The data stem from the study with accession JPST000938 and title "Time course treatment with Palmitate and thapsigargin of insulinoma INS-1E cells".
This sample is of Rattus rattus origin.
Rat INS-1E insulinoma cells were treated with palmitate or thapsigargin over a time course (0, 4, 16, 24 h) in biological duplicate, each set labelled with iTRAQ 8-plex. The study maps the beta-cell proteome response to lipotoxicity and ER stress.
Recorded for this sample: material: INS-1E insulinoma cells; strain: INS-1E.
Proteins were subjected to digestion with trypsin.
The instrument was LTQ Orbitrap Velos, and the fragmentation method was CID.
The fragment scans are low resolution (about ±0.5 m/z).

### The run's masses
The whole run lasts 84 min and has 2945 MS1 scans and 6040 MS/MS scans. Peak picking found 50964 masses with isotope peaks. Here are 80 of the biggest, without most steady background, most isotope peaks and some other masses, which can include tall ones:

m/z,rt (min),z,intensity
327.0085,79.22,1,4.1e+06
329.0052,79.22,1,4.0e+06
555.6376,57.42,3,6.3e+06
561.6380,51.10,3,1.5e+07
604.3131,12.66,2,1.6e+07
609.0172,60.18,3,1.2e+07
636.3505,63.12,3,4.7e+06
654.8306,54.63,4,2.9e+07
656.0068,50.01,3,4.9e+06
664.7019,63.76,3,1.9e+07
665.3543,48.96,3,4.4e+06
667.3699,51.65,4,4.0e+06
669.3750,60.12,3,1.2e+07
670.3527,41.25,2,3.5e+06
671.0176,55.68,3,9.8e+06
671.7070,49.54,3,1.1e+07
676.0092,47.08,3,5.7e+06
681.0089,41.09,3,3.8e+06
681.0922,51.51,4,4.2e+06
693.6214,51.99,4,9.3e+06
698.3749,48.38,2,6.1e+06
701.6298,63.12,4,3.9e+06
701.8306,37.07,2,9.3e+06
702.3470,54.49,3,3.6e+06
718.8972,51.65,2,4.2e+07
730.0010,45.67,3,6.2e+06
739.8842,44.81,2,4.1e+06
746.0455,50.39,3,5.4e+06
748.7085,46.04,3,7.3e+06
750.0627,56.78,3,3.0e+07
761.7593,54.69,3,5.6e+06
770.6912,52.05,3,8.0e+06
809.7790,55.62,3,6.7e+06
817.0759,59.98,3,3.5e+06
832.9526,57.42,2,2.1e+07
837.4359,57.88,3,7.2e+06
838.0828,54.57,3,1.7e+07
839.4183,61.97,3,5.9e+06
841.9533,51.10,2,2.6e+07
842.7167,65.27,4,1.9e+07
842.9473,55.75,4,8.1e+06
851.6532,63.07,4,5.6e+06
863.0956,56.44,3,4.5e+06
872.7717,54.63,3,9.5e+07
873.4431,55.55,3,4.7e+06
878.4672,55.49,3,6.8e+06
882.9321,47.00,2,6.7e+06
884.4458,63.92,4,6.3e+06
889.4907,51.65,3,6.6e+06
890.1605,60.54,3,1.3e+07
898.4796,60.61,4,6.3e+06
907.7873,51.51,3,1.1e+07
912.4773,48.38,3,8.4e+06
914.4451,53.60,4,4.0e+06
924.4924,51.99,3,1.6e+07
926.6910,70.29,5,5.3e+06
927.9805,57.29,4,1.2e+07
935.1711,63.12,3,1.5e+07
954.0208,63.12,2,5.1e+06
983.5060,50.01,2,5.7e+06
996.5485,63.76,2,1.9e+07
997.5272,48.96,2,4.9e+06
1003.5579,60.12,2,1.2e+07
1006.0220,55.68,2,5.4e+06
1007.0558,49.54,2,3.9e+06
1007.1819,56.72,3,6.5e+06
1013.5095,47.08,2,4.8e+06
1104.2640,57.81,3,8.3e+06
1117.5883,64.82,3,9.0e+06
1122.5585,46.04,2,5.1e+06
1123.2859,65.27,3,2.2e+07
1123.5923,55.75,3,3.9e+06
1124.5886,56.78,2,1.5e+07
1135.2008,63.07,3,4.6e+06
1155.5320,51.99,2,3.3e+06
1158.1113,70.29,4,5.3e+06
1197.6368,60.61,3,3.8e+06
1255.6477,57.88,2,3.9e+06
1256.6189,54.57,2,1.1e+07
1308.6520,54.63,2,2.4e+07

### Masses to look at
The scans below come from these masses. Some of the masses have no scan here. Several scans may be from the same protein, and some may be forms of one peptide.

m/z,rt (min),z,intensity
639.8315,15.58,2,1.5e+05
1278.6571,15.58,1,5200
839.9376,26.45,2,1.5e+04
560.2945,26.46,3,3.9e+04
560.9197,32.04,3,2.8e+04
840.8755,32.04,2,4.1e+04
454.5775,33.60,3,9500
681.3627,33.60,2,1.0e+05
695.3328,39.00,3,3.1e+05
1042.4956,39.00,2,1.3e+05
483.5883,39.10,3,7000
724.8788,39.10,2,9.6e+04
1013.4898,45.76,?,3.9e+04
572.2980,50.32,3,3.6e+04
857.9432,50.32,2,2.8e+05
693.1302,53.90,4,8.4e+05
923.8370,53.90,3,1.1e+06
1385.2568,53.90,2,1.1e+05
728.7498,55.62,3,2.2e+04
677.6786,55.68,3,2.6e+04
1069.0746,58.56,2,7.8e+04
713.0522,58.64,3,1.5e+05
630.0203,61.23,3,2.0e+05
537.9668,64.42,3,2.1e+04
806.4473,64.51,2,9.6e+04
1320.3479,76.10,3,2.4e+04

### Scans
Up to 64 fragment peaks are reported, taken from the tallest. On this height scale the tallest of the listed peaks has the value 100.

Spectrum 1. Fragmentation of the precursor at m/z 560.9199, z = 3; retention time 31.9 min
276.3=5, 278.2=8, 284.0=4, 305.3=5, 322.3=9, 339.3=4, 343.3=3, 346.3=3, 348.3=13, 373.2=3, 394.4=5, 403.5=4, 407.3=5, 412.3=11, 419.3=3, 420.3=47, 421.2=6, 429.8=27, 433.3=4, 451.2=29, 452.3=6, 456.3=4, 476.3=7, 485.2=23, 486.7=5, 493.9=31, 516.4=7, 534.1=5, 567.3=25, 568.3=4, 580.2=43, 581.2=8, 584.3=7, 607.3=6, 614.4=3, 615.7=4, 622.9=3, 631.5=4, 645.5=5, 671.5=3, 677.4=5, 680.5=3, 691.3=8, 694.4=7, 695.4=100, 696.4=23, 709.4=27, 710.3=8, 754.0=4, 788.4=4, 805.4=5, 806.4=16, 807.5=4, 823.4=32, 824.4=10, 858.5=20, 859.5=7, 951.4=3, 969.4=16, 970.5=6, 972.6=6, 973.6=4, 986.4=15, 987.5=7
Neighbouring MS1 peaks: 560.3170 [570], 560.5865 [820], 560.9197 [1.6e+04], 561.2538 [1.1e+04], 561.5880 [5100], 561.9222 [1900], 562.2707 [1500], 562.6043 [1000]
Leading candidate: (itraq8)-DFQYNEEEM(ox)R (0.99)
Matched peaks: y2 = 322.3; b3(2+) = 348.3; y6(2+) = 412.3; b1 = 420.3; b1 13C = 421.2; b4(2+) = 429.8; y3 = 451.2; y3 13C = 452.3; y7(2+) = 493.9; b2 = 567.3; b2 13C = 568.3; y4 = 580.2; y4 13C = 581.2; y9(2+) = 631.5; b3-H2O = 677.4; y5-H2O = 691.3; b3 = 695.4; b3 13C = 696.4; y5 = 709.4; y5 13C = 710.3; y6-NH3 = 806.4; y6-NH3 13C = 807.5; y6 = 823.4; y6 13C = 824.4; b4 = 858.5; b4 13C = 859.5; y7-NH3 = 969.4; y7-NH3 13C = 970.5; b5 = 972.6; b5 13C = 973.6; y7 = 986.4; y7 13C = 987.5

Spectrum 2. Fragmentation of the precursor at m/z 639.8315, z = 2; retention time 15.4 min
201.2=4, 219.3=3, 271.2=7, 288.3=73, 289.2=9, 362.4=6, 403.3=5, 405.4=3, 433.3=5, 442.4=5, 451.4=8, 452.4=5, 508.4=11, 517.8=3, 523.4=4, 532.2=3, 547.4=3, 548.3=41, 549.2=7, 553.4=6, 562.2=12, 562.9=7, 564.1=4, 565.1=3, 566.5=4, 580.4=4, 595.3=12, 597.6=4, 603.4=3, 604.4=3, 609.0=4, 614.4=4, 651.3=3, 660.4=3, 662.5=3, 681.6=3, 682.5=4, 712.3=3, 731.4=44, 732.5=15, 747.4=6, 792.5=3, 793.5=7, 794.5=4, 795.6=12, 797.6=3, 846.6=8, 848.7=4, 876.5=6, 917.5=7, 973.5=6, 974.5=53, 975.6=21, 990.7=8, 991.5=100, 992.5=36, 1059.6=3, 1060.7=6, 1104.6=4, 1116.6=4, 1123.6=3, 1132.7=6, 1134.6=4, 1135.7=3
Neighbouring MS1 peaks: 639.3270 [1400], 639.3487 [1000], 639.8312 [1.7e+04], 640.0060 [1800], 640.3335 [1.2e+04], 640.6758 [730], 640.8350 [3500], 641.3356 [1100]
Leading candidate: (itraq8)-GADAQEDLR (0.99)
Matched peaks: y2-NH3 = 271.2; y2 = 288.3; b1 = 362.4; y3 = 403.3; a2 = 405.4; b2 = 433.3; y4 = 532.2; b3 = 548.3; b3 13C = 549.2; y5 = 660.4; y6 = 731.4; y6 13C = 732.5; b5 = 747.4; y7 = 846.6; b6 = 876.5; y8 = 917.5; b7-H2O = 973.5; b7-NH3 = 974.5; b7-NH3 13C = 975.6; b7 = 991.5; b7 13C = 992.5; b8 = 1104.6

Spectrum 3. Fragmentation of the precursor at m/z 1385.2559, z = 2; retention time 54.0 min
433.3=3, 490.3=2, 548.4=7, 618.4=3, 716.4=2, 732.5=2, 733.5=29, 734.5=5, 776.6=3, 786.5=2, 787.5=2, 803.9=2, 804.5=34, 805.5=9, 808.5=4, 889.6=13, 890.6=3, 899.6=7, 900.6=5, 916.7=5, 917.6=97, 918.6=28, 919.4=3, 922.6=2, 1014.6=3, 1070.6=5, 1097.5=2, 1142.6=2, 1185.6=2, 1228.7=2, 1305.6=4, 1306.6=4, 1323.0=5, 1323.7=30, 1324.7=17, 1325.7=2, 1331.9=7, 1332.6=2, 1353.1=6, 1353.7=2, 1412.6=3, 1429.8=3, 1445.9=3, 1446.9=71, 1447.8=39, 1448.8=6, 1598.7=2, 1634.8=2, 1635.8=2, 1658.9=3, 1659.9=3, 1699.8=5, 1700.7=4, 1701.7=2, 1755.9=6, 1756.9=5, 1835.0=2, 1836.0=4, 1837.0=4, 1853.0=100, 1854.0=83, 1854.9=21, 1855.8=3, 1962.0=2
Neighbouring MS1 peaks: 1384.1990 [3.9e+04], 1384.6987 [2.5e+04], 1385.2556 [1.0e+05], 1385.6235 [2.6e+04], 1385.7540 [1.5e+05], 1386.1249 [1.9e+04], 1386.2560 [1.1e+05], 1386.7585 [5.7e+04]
Leading candidate: (itraq8)-QGQDAIPPPDPGEQIFNLPK(itraq8) (0.98)
Matched peaks: b2 = 490.3; y2 = 548.4; b3 = 618.4; b4-NH3 = 716.4; b4 = 733.5; b4 13C = 734.5; b5 = 804.5; b5 13C = 805.5; a6 = 889.6; b6-H2O = 899.6; b6 = 917.6; b6 13C = 918.6; y5 = 922.6; b7 = 1014.6; b10-H2O = 1305.6; b10 = 1323.7; b10 13C = 1324.7; y10-NH3 = 1429.8; y10 = 1446.9; y10 13C = 1447.8; y12 = 1658.9; y12 13C = 1659.9; y13 = 1755.9; y13 13C = 1756.9; y14-H2O = 1835.0; y14-NH3 = 1836.0; y14-NH3 13C = 1837.0; y14 = 1853.0; y14 13C = 1854.0

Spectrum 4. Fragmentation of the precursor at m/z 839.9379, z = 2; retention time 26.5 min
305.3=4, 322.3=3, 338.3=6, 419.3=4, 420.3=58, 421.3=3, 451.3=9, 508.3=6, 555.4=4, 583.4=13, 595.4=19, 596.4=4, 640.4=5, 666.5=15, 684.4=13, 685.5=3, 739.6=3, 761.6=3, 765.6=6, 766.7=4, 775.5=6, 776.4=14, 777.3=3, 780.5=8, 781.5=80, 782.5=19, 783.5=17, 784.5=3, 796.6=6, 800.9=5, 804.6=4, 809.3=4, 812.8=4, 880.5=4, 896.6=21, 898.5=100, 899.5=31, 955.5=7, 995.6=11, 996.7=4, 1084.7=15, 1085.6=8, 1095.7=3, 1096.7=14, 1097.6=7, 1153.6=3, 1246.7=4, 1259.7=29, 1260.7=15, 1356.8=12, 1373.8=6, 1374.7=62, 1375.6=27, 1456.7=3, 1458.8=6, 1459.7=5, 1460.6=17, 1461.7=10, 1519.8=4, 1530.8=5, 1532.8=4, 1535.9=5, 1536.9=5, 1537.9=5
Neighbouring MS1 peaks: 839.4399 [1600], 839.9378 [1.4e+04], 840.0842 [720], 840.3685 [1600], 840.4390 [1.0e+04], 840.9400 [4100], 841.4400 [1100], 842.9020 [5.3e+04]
Leading candidate: (itraq8)-DYTVDGESGK(itraq8) (0.99)
Matched peaks: b1 = 420.3; b1 13C = 421.3; y1 = 451.3; y2 = 508.3; a2 = 555.4; b2 = 583.4; y3 = 595.4; y3 13C = 596.4; b3-H2O = 666.5; b3 = 684.4; b3 13C = 685.5; b4-H2O = 765.6; y5 = 781.5; y5 13C = 782.5; b4 = 783.5; b4 13C = 784.5; b5-H2O = 880.5; y6 = 896.6; b5 = 898.5; b5 13C = 899.5; b6 = 955.5; y7 = 995.6; y7 13C = 996.7; b7 = 1084.7; b7 13C = 1085.6; y8 = 1096.7; y8 13C = 1097.6; b8-H2O = 1153.6; y9 = 1259.7; y9 13C = 1260.7

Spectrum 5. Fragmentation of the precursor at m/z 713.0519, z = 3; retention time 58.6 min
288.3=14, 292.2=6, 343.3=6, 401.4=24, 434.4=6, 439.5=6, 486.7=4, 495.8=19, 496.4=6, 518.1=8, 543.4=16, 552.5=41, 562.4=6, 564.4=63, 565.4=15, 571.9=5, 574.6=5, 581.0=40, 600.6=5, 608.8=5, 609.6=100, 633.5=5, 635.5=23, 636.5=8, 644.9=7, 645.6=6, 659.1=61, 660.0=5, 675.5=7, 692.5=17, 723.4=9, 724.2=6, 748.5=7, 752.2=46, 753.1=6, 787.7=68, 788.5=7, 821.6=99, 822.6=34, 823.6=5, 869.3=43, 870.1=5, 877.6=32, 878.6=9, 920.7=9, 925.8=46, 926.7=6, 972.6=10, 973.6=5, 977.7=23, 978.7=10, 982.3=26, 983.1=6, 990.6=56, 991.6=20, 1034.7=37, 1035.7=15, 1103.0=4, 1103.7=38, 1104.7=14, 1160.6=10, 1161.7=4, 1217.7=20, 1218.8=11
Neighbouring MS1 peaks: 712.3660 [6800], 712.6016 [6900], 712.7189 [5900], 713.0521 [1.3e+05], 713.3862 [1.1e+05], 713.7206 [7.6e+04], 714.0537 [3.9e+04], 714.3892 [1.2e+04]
Leading candidate: (itraq8)-EQADELLGGVEGAYILR (0.99)
Matched peaks: y2 = 288.3; y3 = 401.4; b1 = 434.4; y10(2+) = 518.1; b7(2+) = 552.5; b2 = 562.4; y4 = 564.4; y4 13C = 565.4; b8-H2O(2+) = 571.9; y11(2+) = 574.6; b8(2+) = 581.0; b9-H2O(2+) = 600.6; b9(2+) = 609.6; b3 = 633.5; y5 = 635.5; y5 13C = 636.5; b10(2+) = 659.1; y6-NH3 = 675.5; y6 = 692.5; b11(2+) = 723.4; b4 = 748.5; b12(2+) = 752.2; b13(2+) = 787.7; y7 = 821.6; y7 13C = 822.6; b14(2+) = 869.3; b5 = 877.6; b5 13C = 878.6; y8 = 920.7; b15(2+) = 925.8; b6-H2O = 972.6; y9 = 977.7; y9 13C = 978.7; b16(2+) = 982.3; b6 = 990.6; b6 13C = 991.6; y10 = 1034.7; y10 13C = 1035.7; b7 = 1103.7; b7 13C = 1104.7; b8 = 1160.6; b8 13C = 1161.7; b9 = 1217.7; b9 13C = 1218.8

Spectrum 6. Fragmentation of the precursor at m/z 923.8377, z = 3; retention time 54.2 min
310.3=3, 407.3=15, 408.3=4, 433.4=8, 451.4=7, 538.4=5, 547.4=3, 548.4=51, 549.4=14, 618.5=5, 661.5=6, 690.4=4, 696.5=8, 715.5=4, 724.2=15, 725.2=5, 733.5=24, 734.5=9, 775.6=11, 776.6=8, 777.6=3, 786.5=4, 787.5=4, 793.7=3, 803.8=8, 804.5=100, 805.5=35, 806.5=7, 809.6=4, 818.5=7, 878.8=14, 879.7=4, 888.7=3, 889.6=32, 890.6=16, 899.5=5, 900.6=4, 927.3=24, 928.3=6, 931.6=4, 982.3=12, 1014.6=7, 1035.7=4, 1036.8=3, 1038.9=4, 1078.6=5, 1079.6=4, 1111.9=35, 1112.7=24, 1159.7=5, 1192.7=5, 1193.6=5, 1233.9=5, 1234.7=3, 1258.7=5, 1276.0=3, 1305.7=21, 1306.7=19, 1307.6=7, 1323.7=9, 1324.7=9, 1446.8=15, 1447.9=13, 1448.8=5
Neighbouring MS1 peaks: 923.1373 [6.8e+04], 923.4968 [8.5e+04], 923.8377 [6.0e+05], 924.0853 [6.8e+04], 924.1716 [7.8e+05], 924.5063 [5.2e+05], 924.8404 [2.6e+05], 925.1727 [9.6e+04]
Same neutral mass as scan 3, in a different charge state and at about the same time. Recurring here: that scan's b3, b4, b5, b7, b10, y2 and y10.
Leading candidate: (itraq8)-QGQDAIPPPDPGEQIFNLPK(itraq8) (0.99)
Matched peaks: b1 = 433.4; y1 = 451.4; y2 = 548.4; y2 13C = 549.4; b3 = 618.5; y3 = 661.5; y10(2+) = 724.2; b4 = 733.5; b4 13C = 734.5; y4 = 775.6; b5-H2O = 786.5; b5-NH3 = 787.5; b5 = 804.5; b5 13C = 805.5; y13(2+) = 878.8; a6 = 889.6; b6-H2O = 899.5; y14(2+) = 927.3; b7 = 1014.6; y6 = 1035.7; y6 13C = 1036.8; b18(2+) = 1111.9; b10-H2O = 1305.7; b10-H2O 13C = 1306.7; b10 = 1323.7; y10 = 1446.8; y10 13C = 1447.9

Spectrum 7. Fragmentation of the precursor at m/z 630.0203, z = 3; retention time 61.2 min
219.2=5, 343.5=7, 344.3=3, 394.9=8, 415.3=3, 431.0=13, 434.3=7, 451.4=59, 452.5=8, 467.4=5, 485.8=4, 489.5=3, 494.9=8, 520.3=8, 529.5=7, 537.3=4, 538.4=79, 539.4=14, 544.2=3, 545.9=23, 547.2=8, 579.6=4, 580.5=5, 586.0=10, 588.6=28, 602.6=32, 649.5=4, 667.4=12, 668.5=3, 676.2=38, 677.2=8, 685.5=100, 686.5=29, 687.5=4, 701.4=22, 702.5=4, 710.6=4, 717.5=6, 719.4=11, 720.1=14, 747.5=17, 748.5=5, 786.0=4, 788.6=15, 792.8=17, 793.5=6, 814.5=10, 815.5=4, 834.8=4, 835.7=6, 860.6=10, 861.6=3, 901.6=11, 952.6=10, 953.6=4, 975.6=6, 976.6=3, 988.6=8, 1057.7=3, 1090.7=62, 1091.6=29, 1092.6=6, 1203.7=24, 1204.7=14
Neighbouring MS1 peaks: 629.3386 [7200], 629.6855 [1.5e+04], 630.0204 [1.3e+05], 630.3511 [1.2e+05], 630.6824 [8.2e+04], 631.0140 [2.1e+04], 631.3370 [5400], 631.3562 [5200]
Leading candidate: (itraq8)-ELEALDDIFSK(itraq8) (0.99)
Matched peaks: y3(2+) = 343.5; b5(2+) = 431.0; y1 = 451.4; y1 13C = 452.5; b2-H2O = 529.5; y2 = 538.4; y2 13C = 539.4; b7(2+) = 545.9; b8(2+) = 602.6; b9(2+) = 676.2; y3 = 685.5; y3 13C = 686.5; b10-H2O(2+) = 710.6; b4 = 747.5; b4 13C = 748.5; b5 = 860.6; b5 13C = 861.6; b6 = 975.6; b6 13C = 976.6; b7 = 1090.7; b7 13C = 1091.6; b8 = 1203.7; b8 13C = 1204.7

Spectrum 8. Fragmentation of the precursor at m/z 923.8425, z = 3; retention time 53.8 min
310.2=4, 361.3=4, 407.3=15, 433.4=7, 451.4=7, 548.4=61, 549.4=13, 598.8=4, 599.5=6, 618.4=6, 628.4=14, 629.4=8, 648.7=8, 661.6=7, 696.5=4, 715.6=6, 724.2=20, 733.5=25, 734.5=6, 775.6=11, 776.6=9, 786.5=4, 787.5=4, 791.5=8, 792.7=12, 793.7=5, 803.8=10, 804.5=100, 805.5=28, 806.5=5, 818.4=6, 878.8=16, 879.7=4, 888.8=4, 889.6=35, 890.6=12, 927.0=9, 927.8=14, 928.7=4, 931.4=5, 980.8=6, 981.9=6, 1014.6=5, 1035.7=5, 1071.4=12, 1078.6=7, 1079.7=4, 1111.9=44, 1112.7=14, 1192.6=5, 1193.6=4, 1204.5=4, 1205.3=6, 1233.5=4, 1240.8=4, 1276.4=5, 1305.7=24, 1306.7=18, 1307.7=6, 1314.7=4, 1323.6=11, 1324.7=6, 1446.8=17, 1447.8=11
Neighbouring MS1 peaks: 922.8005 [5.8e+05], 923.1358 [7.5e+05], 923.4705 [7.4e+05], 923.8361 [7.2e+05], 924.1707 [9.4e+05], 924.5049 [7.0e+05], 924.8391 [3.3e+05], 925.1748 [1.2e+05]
The same neutral mass as scan 3, at another charge and at about the same time. The peaks in common include that scan's b3, b4, b5, b7, b10, y2 and y10.
Leading candidate: (itraq8)-QGQDAIPPPDPGEQIFNLPK(itraq8) (0.99)
Matched peaks: y1 = 451.4; y2 = 548.4; y2 13C = 549.4; b3 = 618.4; y3 = 661.6; y10(2+) = 724.2; b4 = 733.5; b4 13C = 734.5; y4 = 775.6; b5-H2O = 786.5; b13(2+) = 803.8; b5 = 804.5; b5 13C = 805.5; y13(2+) = 878.8; a6 = 889.6; y14(2+) = 927.0; b7 = 1014.6; y6 = 1035.7; b18(2+) = 1111.9; b10 = 1323.6; b10 13C = 1324.7; y10 = 1446.8; y10 13C = 1447.8

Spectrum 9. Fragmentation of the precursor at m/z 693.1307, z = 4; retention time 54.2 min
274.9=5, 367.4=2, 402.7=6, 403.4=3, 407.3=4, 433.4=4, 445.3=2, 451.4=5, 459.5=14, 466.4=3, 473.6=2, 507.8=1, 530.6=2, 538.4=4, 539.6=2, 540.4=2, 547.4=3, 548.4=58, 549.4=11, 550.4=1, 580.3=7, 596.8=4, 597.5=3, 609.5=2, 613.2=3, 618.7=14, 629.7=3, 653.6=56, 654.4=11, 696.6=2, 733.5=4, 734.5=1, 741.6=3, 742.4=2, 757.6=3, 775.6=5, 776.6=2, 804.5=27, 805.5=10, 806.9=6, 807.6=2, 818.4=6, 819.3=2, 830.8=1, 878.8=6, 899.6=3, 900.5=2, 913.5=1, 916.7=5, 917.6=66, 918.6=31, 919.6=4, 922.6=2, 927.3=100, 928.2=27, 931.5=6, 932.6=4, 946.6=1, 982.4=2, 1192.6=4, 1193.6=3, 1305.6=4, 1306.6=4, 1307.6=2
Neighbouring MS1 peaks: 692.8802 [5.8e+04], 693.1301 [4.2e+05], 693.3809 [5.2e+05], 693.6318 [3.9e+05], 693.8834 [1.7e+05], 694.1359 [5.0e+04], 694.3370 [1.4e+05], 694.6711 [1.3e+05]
Same neutral mass as scan 6, at another charge and at about the same time. Shared peaks include that scan's b4, b5, y1, y2, y4, y13(2+) and y14(2+).
Leading candidate: (itraq8)-QGQDAIPPPDPGEQIFNLPK(itraq8) (0.99)
Matched peaks: y2(2+) = 274.9; y1 = 451.4; b6(2+) = 459.5; y2 = 548.4; y2 13C = 549.4; b10-H2O(2+) = 653.6; b4 = 733.5; b4 13C = 734.5; y4-H2O = 757.6; y4 = 775.6; y4 13C = 776.6; b5 = 804.5; b5 13C = 805.5; y13(2+) = 878.8; b6-H2O = 899.6; b6-H2O 13C = 900.5; b6 = 917.6; b6 13C = 918.6; y5 = 922.6; y14(2+) = 927.3

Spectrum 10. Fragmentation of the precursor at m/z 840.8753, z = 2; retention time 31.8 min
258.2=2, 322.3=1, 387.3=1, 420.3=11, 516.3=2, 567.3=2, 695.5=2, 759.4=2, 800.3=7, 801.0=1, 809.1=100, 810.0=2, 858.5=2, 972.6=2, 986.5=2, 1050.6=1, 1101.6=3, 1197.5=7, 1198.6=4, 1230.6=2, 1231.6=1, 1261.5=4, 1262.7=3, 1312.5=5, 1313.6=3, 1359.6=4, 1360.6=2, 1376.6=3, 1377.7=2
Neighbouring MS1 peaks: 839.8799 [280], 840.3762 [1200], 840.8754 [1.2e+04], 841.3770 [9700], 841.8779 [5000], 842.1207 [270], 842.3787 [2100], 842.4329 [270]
The same neutral mass as scan 1, in a different charge state and at about the same time. Recurring here: scan 1's b1, b2, b3, b4, b5 and y7.
Leading candidate: (itraq8)-DFQYNEEEM(ox)R (0.90)
Matched peaks: b1 = 420.3; b2 = 567.3; b3 = 695.5; b4 = 858.5; b5 = 972.6; y7 = 986.5; b6 = 1101.6; b7 = 1230.6; b7 13C = 1231.6; y9 = 1261.5; y9 13C = 1262.7; b8 = 1359.6; b8 13C = 1360.6

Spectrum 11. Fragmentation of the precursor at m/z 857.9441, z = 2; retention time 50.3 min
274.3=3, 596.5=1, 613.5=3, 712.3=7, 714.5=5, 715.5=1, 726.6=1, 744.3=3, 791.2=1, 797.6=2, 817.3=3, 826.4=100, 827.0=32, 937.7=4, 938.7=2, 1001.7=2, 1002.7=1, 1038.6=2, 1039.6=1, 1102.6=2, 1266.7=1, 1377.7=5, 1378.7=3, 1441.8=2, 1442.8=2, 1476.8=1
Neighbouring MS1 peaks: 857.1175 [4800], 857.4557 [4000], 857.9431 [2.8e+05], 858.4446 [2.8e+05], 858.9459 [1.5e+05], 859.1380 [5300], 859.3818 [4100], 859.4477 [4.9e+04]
Leading candidate: (ac)-ADRSLEGM(ox)ALPLEVR (0.90)
Matched peaks: y2 = 274.3; y5-NH3 = 596.5; y5 = 613.5; b6 = 714.5; b6 13C = 715.5; y6 = 726.6; y13(2+) = 744.3; y7 = 797.6; y9 = 1001.7; y9 13C = 1002.7; b10 = 1102.6; b13 = 1441.8; b13 13C = 1442.8

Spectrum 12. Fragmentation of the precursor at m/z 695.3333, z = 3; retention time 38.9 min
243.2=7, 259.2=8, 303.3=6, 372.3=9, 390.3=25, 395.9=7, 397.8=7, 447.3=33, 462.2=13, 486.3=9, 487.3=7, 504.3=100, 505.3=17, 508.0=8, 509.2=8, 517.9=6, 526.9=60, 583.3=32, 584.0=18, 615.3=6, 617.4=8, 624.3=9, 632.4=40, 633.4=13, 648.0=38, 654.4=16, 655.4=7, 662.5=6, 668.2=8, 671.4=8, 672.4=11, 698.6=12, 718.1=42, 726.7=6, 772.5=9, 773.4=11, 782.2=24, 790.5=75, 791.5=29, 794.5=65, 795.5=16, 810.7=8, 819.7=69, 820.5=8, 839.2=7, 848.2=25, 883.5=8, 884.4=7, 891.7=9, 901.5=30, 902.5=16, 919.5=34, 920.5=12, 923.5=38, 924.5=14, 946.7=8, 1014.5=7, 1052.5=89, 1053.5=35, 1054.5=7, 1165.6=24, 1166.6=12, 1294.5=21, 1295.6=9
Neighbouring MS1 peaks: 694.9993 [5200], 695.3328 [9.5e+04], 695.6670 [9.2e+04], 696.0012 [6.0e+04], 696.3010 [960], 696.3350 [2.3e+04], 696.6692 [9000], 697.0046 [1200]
Leading candidate: (itraq8)-GM(ox)DGIEELETGQGGSQR (0.99)
Matched peaks: y2 = 303.3; y3-H2O = 372.3; y3 = 390.3; y8(2+) = 395.9; b5(2+) = 397.8; y4 = 447.3; y5-H2O = 486.3; y5 = 504.3; y5 13C = 505.3; y10-H2O(2+) = 508.0; b2 = 509.2; b7(2+) = 526.9; b8(2+) = 583.3; y6-NH3 = 615.3; b3 = 624.3; y6 = 632.4; y6 13C = 633.4; b9(2+) = 648.0; y7-H2O = 671.4; y7-NH3 = 672.4; b10(2+) = 698.6; b11-H2O(2+) = 718.1; y8-NH3 = 773.4; b12-H2O(2+) = 782.2; y8 = 790.5; y8 13C = 791.5; b5 = 794.5; b5 13C = 795.5; b13-H2O(2+) = 810.7; b13(2+) = 819.7; b14(2+) = 848.2; b15(2+) = 891.7; y9-H2O = 901.5; y9-H2O 13C = 902.5; y9 = 919.5; y9 13C = 920.5; b6 = 923.5; b6 13C = 924.5; b16-H2O(2+) = 946.7; y10-H2O = 1014.5; b7 = 1052.5; b7 13C = 1053.5; b8 = 1165.6; b8 13C = 1166.6; b9 = 1294.5; b9 13C = 1295.6

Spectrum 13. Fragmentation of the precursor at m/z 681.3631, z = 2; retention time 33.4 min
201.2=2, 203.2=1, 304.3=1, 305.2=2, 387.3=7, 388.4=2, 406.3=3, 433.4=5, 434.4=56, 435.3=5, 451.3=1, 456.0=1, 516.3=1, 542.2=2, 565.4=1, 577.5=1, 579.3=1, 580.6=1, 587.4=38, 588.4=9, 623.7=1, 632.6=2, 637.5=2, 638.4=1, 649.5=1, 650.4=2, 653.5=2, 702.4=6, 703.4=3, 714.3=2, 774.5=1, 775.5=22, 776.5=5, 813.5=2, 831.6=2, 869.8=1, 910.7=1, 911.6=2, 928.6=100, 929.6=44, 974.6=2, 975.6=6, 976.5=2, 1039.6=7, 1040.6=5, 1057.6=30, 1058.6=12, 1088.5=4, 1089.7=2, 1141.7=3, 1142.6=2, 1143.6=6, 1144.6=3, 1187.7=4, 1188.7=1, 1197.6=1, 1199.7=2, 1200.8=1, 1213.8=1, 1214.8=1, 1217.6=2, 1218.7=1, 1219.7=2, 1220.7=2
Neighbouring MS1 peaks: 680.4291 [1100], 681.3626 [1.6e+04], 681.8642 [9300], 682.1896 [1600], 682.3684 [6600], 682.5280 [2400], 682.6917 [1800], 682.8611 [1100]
Leading candidate: (itraq8)-EPEDAELVR (0.99)
Matched peaks: y3 = 387.3; y3 13C = 388.4; a1 = 406.3; b1 = 434.4; b1 13C = 435.3; y5 = 587.4; y5 13C = 588.4; y6 = 702.4; y6 13C = 703.4; b4 = 775.5; b4 13C = 776.5; y8-NH3 = 911.6; y8 = 928.6; y8 13C = 929.6; b6 = 975.6; b6 13C = 976.5; b7 = 1088.5; b7 13C = 1089.7; b8 = 1187.7; b8 13C = 1188.7

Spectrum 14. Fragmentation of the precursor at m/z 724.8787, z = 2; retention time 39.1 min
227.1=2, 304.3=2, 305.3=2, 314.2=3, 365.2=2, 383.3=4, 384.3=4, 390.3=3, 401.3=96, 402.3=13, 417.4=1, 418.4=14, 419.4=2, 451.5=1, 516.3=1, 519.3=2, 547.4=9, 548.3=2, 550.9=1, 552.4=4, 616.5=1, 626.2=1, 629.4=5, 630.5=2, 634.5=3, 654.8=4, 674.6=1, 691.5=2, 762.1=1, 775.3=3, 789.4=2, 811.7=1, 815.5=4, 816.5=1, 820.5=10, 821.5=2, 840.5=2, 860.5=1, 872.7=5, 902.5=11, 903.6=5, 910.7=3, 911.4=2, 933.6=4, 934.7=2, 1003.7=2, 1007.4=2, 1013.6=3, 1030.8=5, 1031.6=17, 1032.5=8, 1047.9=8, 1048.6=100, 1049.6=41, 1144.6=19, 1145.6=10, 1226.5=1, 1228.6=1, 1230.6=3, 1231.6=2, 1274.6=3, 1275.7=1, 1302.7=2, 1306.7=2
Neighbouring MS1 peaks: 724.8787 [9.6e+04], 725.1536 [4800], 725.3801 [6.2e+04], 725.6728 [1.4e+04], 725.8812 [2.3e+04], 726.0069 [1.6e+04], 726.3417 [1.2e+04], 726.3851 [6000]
Leading candidate: (itraq8)-IESGELDPER (0.99)
Matched peaks: y3-H2O = 383.3; y3-NH3 = 384.3; a1 = 390.3; y3 = 401.3; y3 13C = 402.3; b1 = 418.4; b1 13C = 419.4; b2 = 547.4; b2 13C = 548.3; y5 = 629.4; y5 13C = 630.5; b3 = 634.5; y7 = 815.5; y7 13C = 816.5; b5 = 820.5; b5 13C = 821.5; y8 = 902.5; y8 13C = 903.6; b6 = 933.6; b6 13C = 934.7; y9-H2O = 1013.6; y9 = 1031.6; y9 13C = 1032.5; b7 = 1048.6; b7 13C = 1049.6; b9 = 1274.6; b9 13C = 1275.7

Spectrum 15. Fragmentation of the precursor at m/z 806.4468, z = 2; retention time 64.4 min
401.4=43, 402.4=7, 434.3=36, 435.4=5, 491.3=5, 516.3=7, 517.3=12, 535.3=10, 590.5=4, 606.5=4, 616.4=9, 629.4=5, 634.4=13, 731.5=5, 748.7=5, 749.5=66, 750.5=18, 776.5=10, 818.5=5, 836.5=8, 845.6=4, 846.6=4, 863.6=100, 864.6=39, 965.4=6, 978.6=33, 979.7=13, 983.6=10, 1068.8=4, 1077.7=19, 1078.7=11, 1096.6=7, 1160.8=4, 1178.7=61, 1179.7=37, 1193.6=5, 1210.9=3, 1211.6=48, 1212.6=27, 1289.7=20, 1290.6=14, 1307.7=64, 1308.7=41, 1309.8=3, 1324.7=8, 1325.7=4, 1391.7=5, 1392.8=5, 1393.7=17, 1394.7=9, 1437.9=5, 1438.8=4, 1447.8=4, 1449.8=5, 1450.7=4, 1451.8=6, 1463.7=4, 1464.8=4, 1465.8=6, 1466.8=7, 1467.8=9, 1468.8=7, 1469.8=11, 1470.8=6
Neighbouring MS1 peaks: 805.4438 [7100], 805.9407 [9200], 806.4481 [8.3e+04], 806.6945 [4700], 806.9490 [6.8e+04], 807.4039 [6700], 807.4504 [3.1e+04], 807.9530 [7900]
Leading candidate: (itraq8)-ETVDSFLDLLR (0.99)
Matched peaks: y3 = 401.4; y3 13C = 402.4; b1 = 434.3; b1 13C = 435.4; y4 = 516.3; b2-H2O = 517.3; b2 = 535.3; a3 = 606.5; b3-H2O = 616.4; y5 = 629.4; b3 = 634.4; b4-H2O = 731.5; b4 = 749.5; b4 13C = 750.5; y6 = 776.5; b5-H2O = 818.5; b5 = 836.5; y7-H2O = 845.6; y7 = 863.6; y7 13C = 864.6; y8 = 978.6; y8 13C = 979.7; b6 = 983.6; y9 = 1077.7; b7 = 1096.6; y10-H2O = 1160.8; y10 = 1178.7; y10 13C = 1179.7; b8-H2O = 1193.6; b8 = 1211.6; b8 13C = 1212.6; b9 = 1324.7; b9 13C = 1325.7; b10 = 1437.9; b10 13C = 1438.8

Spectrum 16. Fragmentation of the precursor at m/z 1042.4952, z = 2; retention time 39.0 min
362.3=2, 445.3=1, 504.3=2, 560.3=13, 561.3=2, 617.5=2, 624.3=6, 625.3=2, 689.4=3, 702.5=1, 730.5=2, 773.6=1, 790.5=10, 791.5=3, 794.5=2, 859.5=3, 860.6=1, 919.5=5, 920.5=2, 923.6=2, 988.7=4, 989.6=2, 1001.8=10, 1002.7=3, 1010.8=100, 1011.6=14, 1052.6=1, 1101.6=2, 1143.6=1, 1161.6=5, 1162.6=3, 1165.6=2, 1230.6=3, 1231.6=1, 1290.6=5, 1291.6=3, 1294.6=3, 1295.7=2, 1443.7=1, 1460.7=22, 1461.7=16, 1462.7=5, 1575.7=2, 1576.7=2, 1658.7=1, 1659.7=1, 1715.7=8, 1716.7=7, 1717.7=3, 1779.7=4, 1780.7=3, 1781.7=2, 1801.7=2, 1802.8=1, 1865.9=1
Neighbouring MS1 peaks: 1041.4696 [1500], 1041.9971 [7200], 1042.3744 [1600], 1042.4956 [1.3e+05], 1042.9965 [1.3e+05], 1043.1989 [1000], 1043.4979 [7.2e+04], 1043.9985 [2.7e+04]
The same neutral mass as scan 12, at another charge and at about the same time. Shared peaks include scan 12's b3, b6, b8, b9, y5, y8 and y9.
Leading candidate: (itraq8)-GM(ox)DGIEELETGQGGSQR (0.99)
Matched peaks: y5 = 504.3; b3 = 624.3; b3 13C = 625.3; y7 = 689.4; y8 = 790.5; y8 13C = 791.5; y9 = 919.5; y9 13C = 920.5; b6 = 923.6; y11 = 1161.6; y11 13C = 1162.6; b8 = 1165.6; y12 = 1290.6; y12 13C = 1291.6; b9 = 1294.6; b9 13C = 1295.7; y14 = 1460.7; y14 13C = 1461.7

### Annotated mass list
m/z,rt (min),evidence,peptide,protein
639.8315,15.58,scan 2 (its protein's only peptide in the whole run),(itraq8)-GADAQEDLR,Pacsin1 (rests on one peptide)
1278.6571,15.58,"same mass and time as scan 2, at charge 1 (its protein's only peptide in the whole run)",(itraq8)-GADAQEDLR,Pacsin1 (rests on one peptide)
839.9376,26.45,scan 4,(itraq8)-DYTVDGESGK(itraq8),Srp68
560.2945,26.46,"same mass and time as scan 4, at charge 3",(itraq8)-DYTVDGESGK(itraq8),Srp68
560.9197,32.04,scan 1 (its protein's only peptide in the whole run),(itraq8)-DFQYNEEEM(ox)R,Atp6v1c1 (rests on one peptide)
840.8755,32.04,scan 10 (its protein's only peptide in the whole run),(itraq8)-DFQYNEEEM(ox)R,Atp6v1c1 (rests on one peptide)
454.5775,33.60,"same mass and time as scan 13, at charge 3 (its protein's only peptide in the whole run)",(itraq8)-EPEDAELVR,Akap7 (rests on one peptide)
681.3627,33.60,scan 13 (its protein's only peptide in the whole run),(itraq8)-EPEDAELVR,Akap7 (rests on one peptide)
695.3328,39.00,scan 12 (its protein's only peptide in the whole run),(itraq8)-GM(ox)DGIEELETGQGGSQR,Ncapd2 (rests on one peptide)
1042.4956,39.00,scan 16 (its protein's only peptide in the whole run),(itraq8)-GM(ox)DGIEELETGQGGSQR,Ncapd2 (rests on one peptide)
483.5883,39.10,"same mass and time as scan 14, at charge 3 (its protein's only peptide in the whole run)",(itraq8)-IESGELDPER,Rab4a (rests on one peptide)
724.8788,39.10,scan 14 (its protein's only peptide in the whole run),(itraq8)-IESGELDPER,Rab4a (rests on one peptide)
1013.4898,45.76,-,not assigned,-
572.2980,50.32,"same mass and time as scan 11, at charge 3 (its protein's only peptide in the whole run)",(ac)-ADRSLEGM(ox)ALPLEVR,Dip2c (rests on one peptide)
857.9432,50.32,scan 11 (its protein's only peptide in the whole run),(ac)-ADRSLEGM(ox)ALPLEVR,Dip2c (rests on one peptide)
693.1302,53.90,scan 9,(itraq8)-QGQDAIPPPDPGEQIFNLPK(itraq8),Mapre2
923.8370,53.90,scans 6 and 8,(itraq8)-QGQDAIPPPDPGEQIFNLPK(itraq8),Mapre2
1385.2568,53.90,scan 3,(itraq8)-QGQDAIPPPDPGEQIFNLPK(itraq8),Mapre2
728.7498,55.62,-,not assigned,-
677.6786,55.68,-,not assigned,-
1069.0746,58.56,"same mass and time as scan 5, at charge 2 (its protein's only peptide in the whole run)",(itraq8)-EQADELLGGVEGAYILR,Chn2 (rests on one peptide)
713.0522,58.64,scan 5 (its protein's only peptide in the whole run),(itraq8)-EQADELLGGVEGAYILR,Chn2 (rests on one peptide)
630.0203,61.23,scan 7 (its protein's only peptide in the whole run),(itraq8)-ELEALDDIFSK(itraq8),Nenf (rests on one peptide)
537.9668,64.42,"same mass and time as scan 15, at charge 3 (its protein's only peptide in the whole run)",(itraq8)-ETVDSFLDLLR,Slc1a4 (rests on one peptide)
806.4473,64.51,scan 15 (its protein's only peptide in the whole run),(itraq8)-ETVDSFLDLLR,Slc1a4 (rests on one peptide)
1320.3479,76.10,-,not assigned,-